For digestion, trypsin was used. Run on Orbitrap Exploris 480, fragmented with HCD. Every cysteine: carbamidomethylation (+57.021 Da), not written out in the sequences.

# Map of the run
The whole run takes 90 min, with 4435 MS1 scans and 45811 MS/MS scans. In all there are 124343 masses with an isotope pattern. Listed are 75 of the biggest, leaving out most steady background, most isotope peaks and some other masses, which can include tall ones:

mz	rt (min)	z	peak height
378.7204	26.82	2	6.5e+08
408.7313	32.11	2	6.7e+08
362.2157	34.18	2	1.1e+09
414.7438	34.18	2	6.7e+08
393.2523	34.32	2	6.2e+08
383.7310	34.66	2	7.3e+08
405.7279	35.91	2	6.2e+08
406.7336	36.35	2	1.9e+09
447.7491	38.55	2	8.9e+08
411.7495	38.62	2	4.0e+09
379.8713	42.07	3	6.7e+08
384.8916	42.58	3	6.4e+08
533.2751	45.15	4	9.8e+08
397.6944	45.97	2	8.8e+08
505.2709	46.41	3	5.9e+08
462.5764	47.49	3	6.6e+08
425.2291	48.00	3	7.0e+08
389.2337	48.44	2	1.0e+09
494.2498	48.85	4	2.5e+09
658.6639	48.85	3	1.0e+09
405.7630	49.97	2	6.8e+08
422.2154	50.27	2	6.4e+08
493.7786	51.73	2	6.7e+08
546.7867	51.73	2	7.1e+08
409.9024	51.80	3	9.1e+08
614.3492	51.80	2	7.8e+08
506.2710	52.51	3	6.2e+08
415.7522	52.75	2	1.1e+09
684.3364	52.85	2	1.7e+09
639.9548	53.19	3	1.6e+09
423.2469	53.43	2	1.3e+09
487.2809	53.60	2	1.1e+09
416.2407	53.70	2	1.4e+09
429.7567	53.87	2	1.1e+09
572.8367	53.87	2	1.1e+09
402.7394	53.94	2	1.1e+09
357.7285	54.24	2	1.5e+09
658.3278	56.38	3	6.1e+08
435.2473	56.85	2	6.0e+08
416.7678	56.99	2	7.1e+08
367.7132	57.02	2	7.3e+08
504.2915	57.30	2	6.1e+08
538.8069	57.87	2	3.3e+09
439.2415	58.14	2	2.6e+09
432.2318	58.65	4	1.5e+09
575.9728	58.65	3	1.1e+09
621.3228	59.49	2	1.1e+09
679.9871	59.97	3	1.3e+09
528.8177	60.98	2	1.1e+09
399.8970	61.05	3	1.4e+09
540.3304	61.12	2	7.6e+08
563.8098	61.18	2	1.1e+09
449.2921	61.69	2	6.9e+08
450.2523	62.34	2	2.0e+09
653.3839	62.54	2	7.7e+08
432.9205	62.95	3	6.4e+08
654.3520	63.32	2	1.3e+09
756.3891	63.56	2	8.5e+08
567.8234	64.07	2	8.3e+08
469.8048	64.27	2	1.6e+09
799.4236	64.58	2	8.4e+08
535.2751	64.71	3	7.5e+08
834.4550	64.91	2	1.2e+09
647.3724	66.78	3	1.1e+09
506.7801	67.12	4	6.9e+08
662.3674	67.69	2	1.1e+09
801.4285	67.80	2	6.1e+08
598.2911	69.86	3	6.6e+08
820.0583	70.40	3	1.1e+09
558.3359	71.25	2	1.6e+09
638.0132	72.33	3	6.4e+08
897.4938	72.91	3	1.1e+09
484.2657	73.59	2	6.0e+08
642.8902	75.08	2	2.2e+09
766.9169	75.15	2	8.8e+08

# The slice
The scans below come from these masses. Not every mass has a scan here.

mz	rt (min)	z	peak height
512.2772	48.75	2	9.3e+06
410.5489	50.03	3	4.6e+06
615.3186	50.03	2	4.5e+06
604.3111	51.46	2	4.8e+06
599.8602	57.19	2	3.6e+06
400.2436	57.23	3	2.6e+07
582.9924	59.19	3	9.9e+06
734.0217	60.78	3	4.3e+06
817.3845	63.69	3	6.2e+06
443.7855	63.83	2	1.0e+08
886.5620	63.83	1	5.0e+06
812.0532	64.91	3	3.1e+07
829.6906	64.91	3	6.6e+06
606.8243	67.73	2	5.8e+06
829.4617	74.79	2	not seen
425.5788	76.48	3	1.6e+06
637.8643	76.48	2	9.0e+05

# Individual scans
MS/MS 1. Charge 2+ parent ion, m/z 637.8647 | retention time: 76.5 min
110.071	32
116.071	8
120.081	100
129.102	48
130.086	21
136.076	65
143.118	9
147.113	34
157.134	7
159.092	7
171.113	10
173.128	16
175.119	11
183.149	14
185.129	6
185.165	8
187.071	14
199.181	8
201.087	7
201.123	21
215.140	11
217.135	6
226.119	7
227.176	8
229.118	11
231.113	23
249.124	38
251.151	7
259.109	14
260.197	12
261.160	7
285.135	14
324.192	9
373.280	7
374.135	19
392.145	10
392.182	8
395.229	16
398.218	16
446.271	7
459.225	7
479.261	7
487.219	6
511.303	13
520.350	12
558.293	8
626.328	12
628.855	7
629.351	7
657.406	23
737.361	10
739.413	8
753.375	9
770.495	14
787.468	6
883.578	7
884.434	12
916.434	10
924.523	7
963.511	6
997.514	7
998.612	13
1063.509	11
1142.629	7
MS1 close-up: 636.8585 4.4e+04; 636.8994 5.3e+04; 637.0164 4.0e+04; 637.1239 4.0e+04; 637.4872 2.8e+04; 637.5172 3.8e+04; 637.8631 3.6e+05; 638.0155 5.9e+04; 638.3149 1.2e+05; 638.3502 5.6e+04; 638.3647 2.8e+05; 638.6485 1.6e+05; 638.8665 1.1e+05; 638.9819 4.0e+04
Best match: EFDLLHFLLK
Certainty: fairly confident, 90%
Fragment annotation: 110.071 imm(H) | 120.081 imm(F) | 129.102 y(1)-H2O | 130.086 y(1)-NH3 | 147.113 y(1) | 199.181 LL-CO internal | 201.123 DL-CO internal | 227.176 LL internal | 229.118 DL internal | 249.124 a(2) | 251.151 LH internal | 259.109 b(2)-H2O | 260.197 y(2) | 261.160 FL internal | 285.135 HF internal | 373.280 y(3) | 374.135 b(3)-H2O | 392.145 b(3) | 398.218 LHF internal | 479.261 DLLH internal | 487.219 b(4)-H2O | 511.303 LLHF internal | 520.350 y(4) | 628.855 precursor-H2O²⁺ | 629.351 precursor-NH3²⁺ | 657.406 y(5) | 737.361 b(6)-H2O | 770.495 y(6) | 883.578 y(7) | 884.434 b(7)-H2O | 997.514 b(8)-H2O | 998.612 y(8)

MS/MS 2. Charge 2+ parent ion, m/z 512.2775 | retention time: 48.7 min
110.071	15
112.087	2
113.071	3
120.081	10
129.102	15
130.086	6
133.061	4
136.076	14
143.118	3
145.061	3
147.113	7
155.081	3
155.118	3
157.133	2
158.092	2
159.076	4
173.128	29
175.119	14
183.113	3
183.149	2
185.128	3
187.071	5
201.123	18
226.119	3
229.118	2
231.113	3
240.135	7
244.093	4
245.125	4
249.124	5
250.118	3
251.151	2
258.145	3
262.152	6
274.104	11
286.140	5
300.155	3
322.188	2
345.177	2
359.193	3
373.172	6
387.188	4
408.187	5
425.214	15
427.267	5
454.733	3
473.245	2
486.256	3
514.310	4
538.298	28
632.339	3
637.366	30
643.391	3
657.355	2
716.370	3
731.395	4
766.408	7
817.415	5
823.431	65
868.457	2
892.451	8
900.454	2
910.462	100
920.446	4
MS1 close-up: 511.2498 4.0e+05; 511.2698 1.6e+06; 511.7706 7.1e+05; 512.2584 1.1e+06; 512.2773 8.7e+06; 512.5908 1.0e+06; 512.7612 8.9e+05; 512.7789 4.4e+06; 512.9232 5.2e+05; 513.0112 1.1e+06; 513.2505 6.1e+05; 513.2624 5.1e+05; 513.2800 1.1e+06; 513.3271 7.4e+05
Best match: ISGEVLYSR
Certainty: confident, 99%
Fragment annotation: 112.087 imm(R-NH3) | 136.076 imm(Y) | 145.061 SG internal | 158.092 y(1)-NH3 | 159.076 GE-CO internal | 173.128 a(2) | 175.119 y(1) | 183.113 b(2)-H2O | 187.071 GE internal | 201.123 b(2) | 229.118 EV internal | 240.135 b(3)-H2O | 245.125 y(2)-NH3 | 258.145 b(3) | 262.152 y(2) | 274.104 SGE internal | 286.140 GEV internal | 359.193 a(4) | 373.172 SGEV internal | 387.188 b(4) | 408.187 y(3)-NH3 | 425.214 y(3) | 486.256 b(5) | 538.298 y(4) | 637.366 y(5) | 766.408 y(6) | 823.431 y(7) | 892.451 y(8)-H2O | 910.462 y(8)

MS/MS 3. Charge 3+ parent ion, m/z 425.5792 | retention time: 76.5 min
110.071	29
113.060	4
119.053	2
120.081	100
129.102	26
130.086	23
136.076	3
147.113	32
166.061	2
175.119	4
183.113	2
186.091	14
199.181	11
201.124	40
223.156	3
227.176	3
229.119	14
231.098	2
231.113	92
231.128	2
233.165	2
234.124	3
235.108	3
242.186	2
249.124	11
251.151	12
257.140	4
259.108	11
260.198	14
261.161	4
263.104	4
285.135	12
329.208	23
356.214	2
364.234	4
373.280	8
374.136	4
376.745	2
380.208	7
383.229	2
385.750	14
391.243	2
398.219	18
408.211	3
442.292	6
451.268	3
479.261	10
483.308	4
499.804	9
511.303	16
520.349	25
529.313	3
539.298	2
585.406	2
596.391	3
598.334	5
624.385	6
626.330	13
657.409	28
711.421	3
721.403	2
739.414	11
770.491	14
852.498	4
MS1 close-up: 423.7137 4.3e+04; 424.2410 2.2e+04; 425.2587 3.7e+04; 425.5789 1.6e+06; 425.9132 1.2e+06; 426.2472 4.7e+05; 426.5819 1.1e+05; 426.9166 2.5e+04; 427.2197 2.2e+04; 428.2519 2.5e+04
Same neutral mass as scan 1, at another charge and at about the same time. The peaks in common include that scan's y(1), y(2), y(3), y(4), y(5) and y(6).
Best match: EFDLLHFLLK
Certainty: fairly confident, 90%
Fragment annotation: 110.071 imm(H) | 120.081 imm(F) | 129.102 y(1)-H2O | 130.086 y(1)-NH3 | 147.113 y(1) | 199.181 LL-CO internal | 201.124 DL-CO internal | 223.156 LH-CO internal | 227.176 LL internal | 229.119 DL internal | 233.165 FL-CO internal | 235.108 FD-CO internal | 242.186 y(2)-H2O | 249.124 a(2) | 251.151 LH internal | 257.140 HF-CO internal | 259.108 b(2)-H2O | 260.198 y(2) | 261.161 FL internal | 263.104 FD internal | 285.135 HF internal | 329.208 y(5)²⁺ | 364.234 LLH internal | 373.280 y(3) | 374.136 b(3)-H2O | 385.750 y(6)²⁺ | 398.219 LHF internal | 442.292 y(7)²⁺ | 479.261 DLLH internal | 499.804 y(8)²⁺ | 511.303 LLHF internal | 520.349 y(4) | 657.409 y(5) | 770.491 y(6)

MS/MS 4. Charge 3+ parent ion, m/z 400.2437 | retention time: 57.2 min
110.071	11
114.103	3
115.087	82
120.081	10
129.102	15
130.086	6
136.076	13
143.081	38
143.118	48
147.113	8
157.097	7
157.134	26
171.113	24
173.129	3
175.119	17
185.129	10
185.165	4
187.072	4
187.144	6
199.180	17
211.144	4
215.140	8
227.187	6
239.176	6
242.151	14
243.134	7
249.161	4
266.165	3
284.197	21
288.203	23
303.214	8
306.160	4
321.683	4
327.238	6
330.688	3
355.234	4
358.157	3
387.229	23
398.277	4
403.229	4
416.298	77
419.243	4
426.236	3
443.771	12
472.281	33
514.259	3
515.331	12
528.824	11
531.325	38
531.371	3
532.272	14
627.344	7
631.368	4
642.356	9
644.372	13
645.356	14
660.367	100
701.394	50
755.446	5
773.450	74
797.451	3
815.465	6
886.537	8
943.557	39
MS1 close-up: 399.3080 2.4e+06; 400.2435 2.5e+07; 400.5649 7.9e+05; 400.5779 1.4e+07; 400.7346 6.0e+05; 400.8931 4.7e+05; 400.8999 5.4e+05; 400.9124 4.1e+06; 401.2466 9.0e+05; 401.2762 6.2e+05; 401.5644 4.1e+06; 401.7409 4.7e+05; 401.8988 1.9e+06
Best match: AALGLIEDIRK
Certainty: confident, 99%
Fragment annotation: 115.087 a(2) | 129.102 y(1)-H2O | 130.086 y(1)-NH3 | 143.081 b(2) | 143.118 LG-CO internal | 147.113 y(1) | 157.134 AL-CO internal | 171.113 LG internal | 185.129 AL internal | 215.140 IE-CO internal | 242.151 ALG internal | 243.134 IE internal | 266.165 y(4)²⁺ | 284.197 LGL internal | 303.214 y(2) | 321.683 y(5)-H2O²⁺ | 330.688 y(5)²⁺ | 355.234 ALGL internal | 387.229 y(6)²⁺ | 416.298 y(3) | 443.771 y(7)²⁺ | 472.281 y(8)²⁺ | 514.259 EDIR internal | 528.824 y(9)²⁺ | 531.325 y(4) | 642.356 y(5)-H2O | 660.367 y(5) | 755.446 y(6)-H2O | 773.450 y(6) | 886.537 y(7) | 943.557 y(8)

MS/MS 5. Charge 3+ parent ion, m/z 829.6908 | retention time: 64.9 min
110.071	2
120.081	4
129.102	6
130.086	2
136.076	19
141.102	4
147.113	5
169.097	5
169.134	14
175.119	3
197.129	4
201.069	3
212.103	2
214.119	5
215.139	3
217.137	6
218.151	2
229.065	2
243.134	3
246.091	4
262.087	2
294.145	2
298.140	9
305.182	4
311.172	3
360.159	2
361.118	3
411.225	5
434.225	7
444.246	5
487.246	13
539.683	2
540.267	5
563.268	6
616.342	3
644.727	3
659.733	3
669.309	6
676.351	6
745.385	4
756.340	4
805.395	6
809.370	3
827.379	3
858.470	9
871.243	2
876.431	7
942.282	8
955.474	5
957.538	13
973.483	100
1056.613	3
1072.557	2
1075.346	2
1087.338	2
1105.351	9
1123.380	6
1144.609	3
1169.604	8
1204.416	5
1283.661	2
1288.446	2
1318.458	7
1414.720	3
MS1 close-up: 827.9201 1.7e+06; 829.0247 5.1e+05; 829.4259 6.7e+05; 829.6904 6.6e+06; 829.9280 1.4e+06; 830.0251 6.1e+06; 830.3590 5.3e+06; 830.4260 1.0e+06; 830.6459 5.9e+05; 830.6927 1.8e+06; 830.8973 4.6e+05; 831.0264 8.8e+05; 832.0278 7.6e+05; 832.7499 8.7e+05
Best match: MNDSGLAEAYVNPVPAELEESAK, carrying an iron(III) ion in place of three protons (+52.911 Da) at an undetermined site
Certainty: fairly confident, 90%
Fragment annotation: 129.102 y(1)-H2O | 130.086 y(1)-NH3 | 136.076 imm(Y) | 141.102 PA-CO internal | 147.113 y(1) | 169.097 PA internal | 169.134 PV-CO internal | 197.129 PV internal | 212.103 NP internal | 214.119 VN internal | 215.139 EL-CO internal | 218.151 y(2) | 229.065 b(2)-NH3 | 243.134 EL internal | 246.091 b(2) | 298.140 PAE internal | 305.182 y(3) | 311.172 VNP internal | 361.118 b(3) | 411.225 PAEL internal | 434.225 y(4) | 487.246 y(9)²⁺ | 540.267 PAELE internal | 563.268 y(5) | 669.309 PAELEE internal | 676.351 y(6) | 805.395 y(7) | 871.243 b(8) | 876.431 y(8) | 942.282 b(9) | 955.474 y(9)-H2O | 973.483 y(9) | 1072.557 y(10) | 1087.338 b(10)-H2O | 1105.351 b(10) | 1169.604 y(11) | 1204.416 b(11) | 1318.458 b(12)

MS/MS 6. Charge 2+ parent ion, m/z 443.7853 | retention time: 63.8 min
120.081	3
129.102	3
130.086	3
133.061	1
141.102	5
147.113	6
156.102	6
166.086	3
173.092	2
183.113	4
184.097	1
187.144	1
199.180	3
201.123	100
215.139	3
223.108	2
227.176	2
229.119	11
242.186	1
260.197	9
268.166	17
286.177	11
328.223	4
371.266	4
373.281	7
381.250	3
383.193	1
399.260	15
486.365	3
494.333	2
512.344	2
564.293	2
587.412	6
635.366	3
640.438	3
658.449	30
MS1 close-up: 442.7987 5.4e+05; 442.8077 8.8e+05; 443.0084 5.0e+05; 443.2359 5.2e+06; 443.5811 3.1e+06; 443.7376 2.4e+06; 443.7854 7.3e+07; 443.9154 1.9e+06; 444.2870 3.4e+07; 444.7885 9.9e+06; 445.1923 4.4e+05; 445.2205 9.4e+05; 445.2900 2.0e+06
Best match: DIATILIK
Certainty: confident, 99%
Fragment annotation: 129.102 y(1)-H2O | 130.086 y(1)-NH3 | 147.113 y(1) | 173.092 AT internal | 187.144 TI-CO internal | 199.180 IL-CO internal | 201.123 a(2) | 215.139 TI internal | 227.176 IL internal | 229.119 b(2) | 242.186 y(2)-H2O | 260.197 y(2) | 268.166 IAT-H2O internal | 286.177 IAT internal | 328.223 TIL internal | 373.281 y(3) | 383.193 b(4)-H2O | 399.260 IATI internal | 486.365 y(4) | 587.412 y(5) | 640.438 y(6)-H2O | 658.449 y(6)

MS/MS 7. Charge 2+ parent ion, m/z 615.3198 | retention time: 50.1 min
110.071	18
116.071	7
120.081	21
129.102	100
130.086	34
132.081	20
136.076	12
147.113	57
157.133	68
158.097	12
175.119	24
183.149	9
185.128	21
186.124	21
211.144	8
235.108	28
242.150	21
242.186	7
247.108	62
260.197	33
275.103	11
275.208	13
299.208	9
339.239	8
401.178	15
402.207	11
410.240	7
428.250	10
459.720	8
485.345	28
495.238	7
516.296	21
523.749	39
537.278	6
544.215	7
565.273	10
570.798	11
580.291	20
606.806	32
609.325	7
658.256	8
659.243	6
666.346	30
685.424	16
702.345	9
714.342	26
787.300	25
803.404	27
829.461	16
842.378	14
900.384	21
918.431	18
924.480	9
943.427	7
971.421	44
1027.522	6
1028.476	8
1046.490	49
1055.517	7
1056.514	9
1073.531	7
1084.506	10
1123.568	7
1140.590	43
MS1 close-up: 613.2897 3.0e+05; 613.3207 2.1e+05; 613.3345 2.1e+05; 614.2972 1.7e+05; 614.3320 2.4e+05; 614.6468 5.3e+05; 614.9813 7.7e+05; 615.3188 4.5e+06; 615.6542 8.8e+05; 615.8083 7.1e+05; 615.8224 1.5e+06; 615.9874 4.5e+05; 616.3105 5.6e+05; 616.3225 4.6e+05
Best match: REDLAEPLMR
Certainty: fairly confident, 90%
Fragment annotation: 175.119 y(1) | 401.178 b(3) | 516.296 y(4) | 606.806 precursor-NH3²⁺ | 714.342 b(6) | 829.461 y(7) | 924.480 b(8) | 1027.522 a(9) | 1055.517 b(9) | 1056.514 b(9) M+1 | 1073.531 y(9)

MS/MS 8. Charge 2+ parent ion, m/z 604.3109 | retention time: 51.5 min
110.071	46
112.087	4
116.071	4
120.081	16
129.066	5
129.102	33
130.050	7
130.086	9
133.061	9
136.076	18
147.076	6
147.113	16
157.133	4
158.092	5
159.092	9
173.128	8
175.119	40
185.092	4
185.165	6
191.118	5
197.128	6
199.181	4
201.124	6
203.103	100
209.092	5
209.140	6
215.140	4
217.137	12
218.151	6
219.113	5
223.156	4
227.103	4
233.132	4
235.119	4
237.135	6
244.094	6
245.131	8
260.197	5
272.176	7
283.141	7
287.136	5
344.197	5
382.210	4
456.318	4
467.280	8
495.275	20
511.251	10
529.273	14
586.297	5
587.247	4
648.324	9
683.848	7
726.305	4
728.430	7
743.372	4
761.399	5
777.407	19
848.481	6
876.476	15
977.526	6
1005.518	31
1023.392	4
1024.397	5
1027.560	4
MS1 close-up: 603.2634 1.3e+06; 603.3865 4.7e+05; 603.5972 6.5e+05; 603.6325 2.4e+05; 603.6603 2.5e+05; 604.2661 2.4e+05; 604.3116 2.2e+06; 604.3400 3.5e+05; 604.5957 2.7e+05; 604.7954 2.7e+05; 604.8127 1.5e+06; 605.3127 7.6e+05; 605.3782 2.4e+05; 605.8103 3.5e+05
Best match: MIIHPGQVEPS
Certainty: confident, 99%
Fragment annotation: 110.071 imm(H) | 185.092 y(2)-H2O | 203.103 y(2) | 217.137 a(2) | 245.131 b(2) | 283.141 PGQ internal | 382.210 PGQV internal | 467.280 a(4) | 495.275 b(4) | 511.251 PGQVE internal | 777.407 b(7) | 848.481 a(8) | 876.476 b(8) | 977.526 a(9) | 1005.518 b(9)

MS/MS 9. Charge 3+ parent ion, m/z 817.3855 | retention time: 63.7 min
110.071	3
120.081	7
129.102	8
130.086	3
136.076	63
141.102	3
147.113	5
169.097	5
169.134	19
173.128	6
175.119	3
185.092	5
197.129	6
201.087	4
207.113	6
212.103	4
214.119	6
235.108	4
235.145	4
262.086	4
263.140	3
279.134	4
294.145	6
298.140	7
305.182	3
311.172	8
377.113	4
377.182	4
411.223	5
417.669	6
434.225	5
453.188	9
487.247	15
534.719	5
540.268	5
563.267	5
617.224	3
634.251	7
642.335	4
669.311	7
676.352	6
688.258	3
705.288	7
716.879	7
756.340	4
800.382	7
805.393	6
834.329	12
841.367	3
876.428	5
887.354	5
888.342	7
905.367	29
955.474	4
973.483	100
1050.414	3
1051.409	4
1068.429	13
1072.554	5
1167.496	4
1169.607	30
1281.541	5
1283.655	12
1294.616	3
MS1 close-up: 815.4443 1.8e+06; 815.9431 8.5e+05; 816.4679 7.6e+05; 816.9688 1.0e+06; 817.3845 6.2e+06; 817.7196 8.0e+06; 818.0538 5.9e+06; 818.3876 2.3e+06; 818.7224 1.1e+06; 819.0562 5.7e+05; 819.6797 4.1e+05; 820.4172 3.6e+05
Compared with scan 5, the neutral mass is about 36.92 Da lighter. Shared peaks include that scan's y(5), y(6), y(7), y(8), y(9), y(9)²⁺, y(10) and y(11). Shifted by that mass: that scan's b(8) to 834.329, b(9) to 905.367, b(10) to 1068.429, b(11) to 1167.496, b(12) to 1281.541.
Best match: M[+15.9949]NDSGLAEAYVNPVPAELEESAK
Certainty: confident, 99%
Fragment annotation: 129.102 y(1)-H2O | 130.086 y(1)-NH3 | 136.076 imm(Y) | 141.102 PA-CO internal | 147.113 y(1) | 169.097 PA internal | 169.134 PV-CO internal | 197.129 PV internal | 201.087 AE internal | 207.113 AY-CO internal | 212.103 NP internal | 214.119 VN internal | 235.108 AY internal | 235.145 YV-CO internal | 262.086 b(2) | 263.140 YV internal | 298.140 PAE internal | 305.182 y(3) | 311.172 VNP internal | 377.113 b(3) | 377.182 YVN internal | 411.223 PAEL internal | 434.225 y(4) | 487.247 y(9)²⁺ | 540.268 PAELE internal | 563.267 y(5) | 617.224 b(6)-NH3 | 634.251 b(6) | 669.311 PAELEE internal | 676.352 y(6) | 688.258 b(7)-NH3 | 705.288 b(7) | 805.393 y(7) | 834.329 b(8) | 841.367 b(9)-CH4SO | 876.428 y(8) | 887.354 b(9)-H2O | 888.342 b(9)-NH3 | 905.367 b(9) | 955.474 y(9)-H2O | 973.483 y(9) | 1050.414 b(10)-H2O | 1051.409 b(10)-NH3 | 1068.429 b(10) | 1072.554 y(10) | 1167.496 b(11) | 1169.607 y(11) | 1281.541 b(12) | 1283.655 y(12)

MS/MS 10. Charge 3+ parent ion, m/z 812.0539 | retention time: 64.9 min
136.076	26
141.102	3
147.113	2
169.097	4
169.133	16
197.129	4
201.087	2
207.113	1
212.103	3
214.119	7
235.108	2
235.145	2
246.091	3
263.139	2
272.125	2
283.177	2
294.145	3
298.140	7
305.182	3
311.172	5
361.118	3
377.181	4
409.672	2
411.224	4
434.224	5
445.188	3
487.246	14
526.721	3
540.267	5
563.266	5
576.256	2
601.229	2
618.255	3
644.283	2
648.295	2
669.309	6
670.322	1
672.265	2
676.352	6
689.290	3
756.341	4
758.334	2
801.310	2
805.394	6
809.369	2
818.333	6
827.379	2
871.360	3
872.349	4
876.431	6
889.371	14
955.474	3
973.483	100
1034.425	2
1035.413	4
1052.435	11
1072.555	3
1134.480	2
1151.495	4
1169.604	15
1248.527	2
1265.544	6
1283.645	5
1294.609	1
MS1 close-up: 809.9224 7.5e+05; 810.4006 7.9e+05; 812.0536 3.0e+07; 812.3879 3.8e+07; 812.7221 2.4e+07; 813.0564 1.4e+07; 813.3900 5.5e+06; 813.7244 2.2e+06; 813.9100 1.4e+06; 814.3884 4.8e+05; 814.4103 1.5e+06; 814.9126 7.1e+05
Against scan 9, this peptide measures about 15.99 Da lighter. Shared peaks include that scan's y(6), y(7), y(8), y(9), y(9)²⁺, y(10), y(11) and y(12). Moved by the same mass: that scan's b(2) to 246.091, b(3) to 361.118, b(6) to 618.255, b(7) to 689.290, b(8) to 818.333.
Best match: MNDSGLAEAYVNPVPAELEESAK
Certainty: confident, 99%
Fragment annotation: 136.076 imm(Y) | 141.102 PA-CO internal | 147.113 y(1) | 169.097 PA internal | 169.133 PV-CO internal | 197.129 PV internal | 201.087 AE internal | 207.113 AY-CO internal | 212.103 NP internal | 214.119 VN internal | 235.108 AY internal | 235.145 YV-CO internal | 246.091 b(2) | 263.139 YV internal | 272.125 AEA internal | 298.140 PAE internal | 305.182 y(3) | 311.172 VNP internal | 361.118 b(3) | 377.181 YVN internal | 411.224 PAEL internal | 434.224 y(4) | 487.246 y(9)²⁺ | 540.267 PAELE internal | 563.266 y(5) | 601.229 b(6)-NH3 | 618.255 b(6) | 669.309 PAELEE internal | 672.265 b(7)-NH3 | 676.352 y(6) | 689.290 b(7) | 801.310 b(8)-NH3 | 805.394 y(7) | 818.333 b(8) | 871.360 b(9)-H2O | 872.349 b(9)-NH3 | 876.431 y(8) | 889.371 b(9) | 955.474 y(9)-H2O | 973.483 y(9) | 1034.425 b(10)-H2O | 1035.413 b(10)-NH3 | 1052.435 b(10) | 1072.555 y(10) | 1134.480 b(11)-NH3 | 1151.495 b(11) | 1169.604 y(11) | 1248.527 b(12)-NH3 | 1265.544 b(12) | 1283.645 y(12)

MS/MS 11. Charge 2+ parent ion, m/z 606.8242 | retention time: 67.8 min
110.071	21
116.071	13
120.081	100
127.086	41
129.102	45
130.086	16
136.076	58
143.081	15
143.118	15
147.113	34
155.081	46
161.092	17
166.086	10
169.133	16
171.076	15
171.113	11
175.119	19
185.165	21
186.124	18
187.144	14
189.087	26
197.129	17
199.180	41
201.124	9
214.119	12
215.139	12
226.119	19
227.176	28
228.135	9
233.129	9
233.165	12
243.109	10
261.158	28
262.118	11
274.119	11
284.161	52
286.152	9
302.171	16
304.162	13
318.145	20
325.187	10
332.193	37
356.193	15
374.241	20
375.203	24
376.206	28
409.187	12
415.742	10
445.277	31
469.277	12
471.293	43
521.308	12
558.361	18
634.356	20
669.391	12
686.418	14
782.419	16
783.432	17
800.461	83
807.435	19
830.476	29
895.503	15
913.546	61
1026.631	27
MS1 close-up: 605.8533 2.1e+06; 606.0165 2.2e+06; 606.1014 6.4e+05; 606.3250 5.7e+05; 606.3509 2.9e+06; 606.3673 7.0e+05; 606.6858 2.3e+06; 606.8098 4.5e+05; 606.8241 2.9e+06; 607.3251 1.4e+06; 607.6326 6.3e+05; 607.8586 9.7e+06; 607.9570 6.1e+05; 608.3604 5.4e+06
Best match: GPYLNFFINK
Certainty: confident, 99%
Fragment annotation: 120.081 imm(F) | 127.086 a(2) | 129.102 y(1)-H2O | 130.086 y(1)-NH3 | 136.076 imm(Y) | 147.113 y(1) | 155.081 b(2) | 261.158 y(2) | 318.145 b(3) | 374.241 y(3) | 375.203 LNF internal | 409.187 NFF internal | 521.308 y(4) | 782.419 y(6) | 895.503 y(7)

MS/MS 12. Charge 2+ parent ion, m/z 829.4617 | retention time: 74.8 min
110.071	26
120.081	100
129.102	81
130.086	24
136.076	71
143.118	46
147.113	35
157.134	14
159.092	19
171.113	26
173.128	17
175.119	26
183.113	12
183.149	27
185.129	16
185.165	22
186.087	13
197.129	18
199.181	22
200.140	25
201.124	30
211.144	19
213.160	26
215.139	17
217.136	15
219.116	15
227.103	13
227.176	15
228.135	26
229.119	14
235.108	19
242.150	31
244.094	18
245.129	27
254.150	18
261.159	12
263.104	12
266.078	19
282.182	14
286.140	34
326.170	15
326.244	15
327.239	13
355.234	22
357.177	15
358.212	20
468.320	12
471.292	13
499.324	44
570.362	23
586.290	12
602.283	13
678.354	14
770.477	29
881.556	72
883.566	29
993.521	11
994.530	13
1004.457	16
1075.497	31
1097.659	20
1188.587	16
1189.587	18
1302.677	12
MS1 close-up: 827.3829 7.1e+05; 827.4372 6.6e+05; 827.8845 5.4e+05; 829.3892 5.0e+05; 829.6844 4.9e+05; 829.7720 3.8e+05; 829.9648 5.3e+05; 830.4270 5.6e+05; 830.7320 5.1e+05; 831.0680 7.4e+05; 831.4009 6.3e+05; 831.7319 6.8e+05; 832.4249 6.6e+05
Best match: GLDFQDVLSIAPIAAK
Certainty: confident, 99%
Fragment annotation: 120.081 imm(F) | 129.102 y(1)-H2O | 130.086 y(1)-NH3 | 143.118 a(2) | 147.113 y(1) | 171.113 b(2) | 200.140 y(2)-H2O | 201.124 y(2)-NH3 | 282.182 IAP internal | 286.140 b(3) | 499.324 y(5) | 570.362 y(6) | 770.477 y(8) | 883.566 y(9) | 1097.659 y(11)

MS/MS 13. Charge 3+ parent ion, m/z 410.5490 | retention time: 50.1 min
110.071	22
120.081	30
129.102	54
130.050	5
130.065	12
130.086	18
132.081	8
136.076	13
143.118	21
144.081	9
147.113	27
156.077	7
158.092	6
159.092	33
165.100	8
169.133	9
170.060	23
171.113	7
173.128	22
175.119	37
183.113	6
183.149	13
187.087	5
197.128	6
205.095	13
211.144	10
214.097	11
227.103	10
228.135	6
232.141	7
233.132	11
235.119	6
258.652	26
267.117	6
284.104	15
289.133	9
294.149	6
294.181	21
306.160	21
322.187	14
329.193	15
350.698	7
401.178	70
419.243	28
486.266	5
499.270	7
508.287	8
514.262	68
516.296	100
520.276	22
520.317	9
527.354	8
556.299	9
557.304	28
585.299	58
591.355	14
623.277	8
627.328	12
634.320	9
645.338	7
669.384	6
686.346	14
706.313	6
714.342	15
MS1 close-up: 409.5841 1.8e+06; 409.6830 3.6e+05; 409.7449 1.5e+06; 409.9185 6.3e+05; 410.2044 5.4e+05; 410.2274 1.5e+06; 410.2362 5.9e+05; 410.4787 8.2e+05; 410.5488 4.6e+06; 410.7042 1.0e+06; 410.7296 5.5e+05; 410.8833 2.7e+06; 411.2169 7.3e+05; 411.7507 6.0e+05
The same neutral mass as scan 7, at another charge and at about the same time. Recurring here: that scan's b(3), b(6), y(1) and y(4).
Best match: REDLAEPLMR
Certainty: confident, 99%
Fragment annotation: 158.092 y(1)-NH3 | 175.119 y(1) | 183.149 PL-CO internal | 211.144 PL internal | 227.103 EP internal | 258.652 y(4)²⁺ | 289.133 y(2)-NH3 | 306.160 y(2) | 401.178 b(3) | 419.243 y(3) | 486.266 a(4) | 499.270 y(4)-NH3 | 514.262 b(4) | 516.296 y(4) | 557.304 a(5) | 585.299 b(5) | 627.328 y(5)-H2O | 645.338 y(5) | 686.346 a(6) | 714.342 b(6)

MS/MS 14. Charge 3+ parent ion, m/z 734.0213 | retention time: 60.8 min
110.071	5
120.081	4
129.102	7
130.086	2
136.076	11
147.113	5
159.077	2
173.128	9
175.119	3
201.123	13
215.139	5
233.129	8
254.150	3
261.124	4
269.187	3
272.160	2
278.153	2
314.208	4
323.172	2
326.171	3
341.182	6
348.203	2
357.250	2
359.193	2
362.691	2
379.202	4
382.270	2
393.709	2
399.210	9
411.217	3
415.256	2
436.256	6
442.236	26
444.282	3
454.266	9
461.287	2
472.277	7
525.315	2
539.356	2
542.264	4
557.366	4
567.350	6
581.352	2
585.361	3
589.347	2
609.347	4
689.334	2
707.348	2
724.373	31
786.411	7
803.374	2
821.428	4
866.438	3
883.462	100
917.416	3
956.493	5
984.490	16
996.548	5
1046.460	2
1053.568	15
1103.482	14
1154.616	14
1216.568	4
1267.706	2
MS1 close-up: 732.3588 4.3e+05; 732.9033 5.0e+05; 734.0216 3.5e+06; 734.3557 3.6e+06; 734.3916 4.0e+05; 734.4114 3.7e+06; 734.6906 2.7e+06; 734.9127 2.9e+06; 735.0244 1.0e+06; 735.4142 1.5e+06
Best match: RQNPLDPYIGENNFYTMK
Certainty: confident, 99%
Fragment annotation: 120.081 imm(F) | 129.102 y(1)-H2O | 130.086 y(1)-NH3 | 136.076 imm(Y) | 147.113 y(1) | 261.124 y(2)-NH3 | 278.153 y(2) | 326.171 PLD internal | 362.691 b(6)²⁺ | 379.202 y(3) | 399.210 b(3) | 411.217 b(7)²⁺ | 542.264 y(4) | 581.352 a(5) | 609.347 b(5) | 689.334 y(5) | 707.348 b(6)-NH3 | 724.373 b(6) | 803.374 y(6) | 821.428 b(7) | 917.416 y(7) | 956.493 a(8) | 984.490 b(8) | 1046.460 y(8) | 1103.482 y(9) | 1216.568 y(10)

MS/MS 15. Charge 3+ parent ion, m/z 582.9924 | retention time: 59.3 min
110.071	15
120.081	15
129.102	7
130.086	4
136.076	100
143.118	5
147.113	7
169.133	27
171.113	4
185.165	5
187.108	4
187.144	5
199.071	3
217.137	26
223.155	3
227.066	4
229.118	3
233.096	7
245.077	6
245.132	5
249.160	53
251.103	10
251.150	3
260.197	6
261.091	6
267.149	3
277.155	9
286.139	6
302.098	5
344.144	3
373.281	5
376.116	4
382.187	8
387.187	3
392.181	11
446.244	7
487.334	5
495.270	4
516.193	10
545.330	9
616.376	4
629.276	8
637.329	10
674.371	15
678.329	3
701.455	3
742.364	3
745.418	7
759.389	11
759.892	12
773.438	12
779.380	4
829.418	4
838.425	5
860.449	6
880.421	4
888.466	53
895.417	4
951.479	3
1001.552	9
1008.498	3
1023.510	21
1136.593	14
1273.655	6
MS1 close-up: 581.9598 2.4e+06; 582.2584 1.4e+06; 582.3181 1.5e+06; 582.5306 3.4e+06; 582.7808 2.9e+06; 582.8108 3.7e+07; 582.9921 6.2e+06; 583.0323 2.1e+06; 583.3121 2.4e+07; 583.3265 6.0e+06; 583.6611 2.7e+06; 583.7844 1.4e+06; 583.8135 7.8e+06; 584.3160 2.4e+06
Best match: KKDDPIDYAAGVTLLK
Certainty: fairly confident, 90%
Fragment annotation: 129.102 b(2)²⁺ | 130.086 y(1)-NH3 | 136.076 imm(Y) | 147.113 y(1) | 187.144 y(3)²⁺ | 260.197 y(2) | 373.281 y(3) | 392.181 IDY internal | 637.329 b(12)²⁺ | 701.455 y(7)
Another precursor seems to contribute: IMEDYGTPFHIYDEEAIRK [z=4] - 245.132 b(2) | 487.334 y(4) | 616.376 y(5) | 745.418 y(6) | 860.449 y(7) | 1023.510 y(8) | 1136.593 y(9) | 1273.655 y(10)

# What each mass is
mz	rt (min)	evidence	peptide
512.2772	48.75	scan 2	ISGEVLYSR
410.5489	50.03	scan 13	REDLAEPLMR
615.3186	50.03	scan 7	REDLAEPLMR
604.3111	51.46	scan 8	MIIHPGQVEPS
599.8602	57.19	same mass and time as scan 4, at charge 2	AALGLIEDIRK
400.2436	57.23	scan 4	AALGLIEDIRK
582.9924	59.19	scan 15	KKDDPIDYAAGVTLLK
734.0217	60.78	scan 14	RQNPLDPYIGENNFYTMK
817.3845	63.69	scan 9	M[+15.9949]NDSGLAEAYVNPVPAELEESAK
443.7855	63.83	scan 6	DIATILIK
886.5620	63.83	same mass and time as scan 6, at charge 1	DIATILIK
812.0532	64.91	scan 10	MNDSGLAEAYVNPVPAELEESAK
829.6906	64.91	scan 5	MNDSGLAEAYVNPVPAELEESAK plus an iron(III) ion in place of three protons (+52.911 Da), site not determined
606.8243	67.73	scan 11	GPYLNFFINK
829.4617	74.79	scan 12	GLDFQDVLSIAPIAAK
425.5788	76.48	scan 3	EFDLLHFLLK
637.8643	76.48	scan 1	EFDLLHFLLK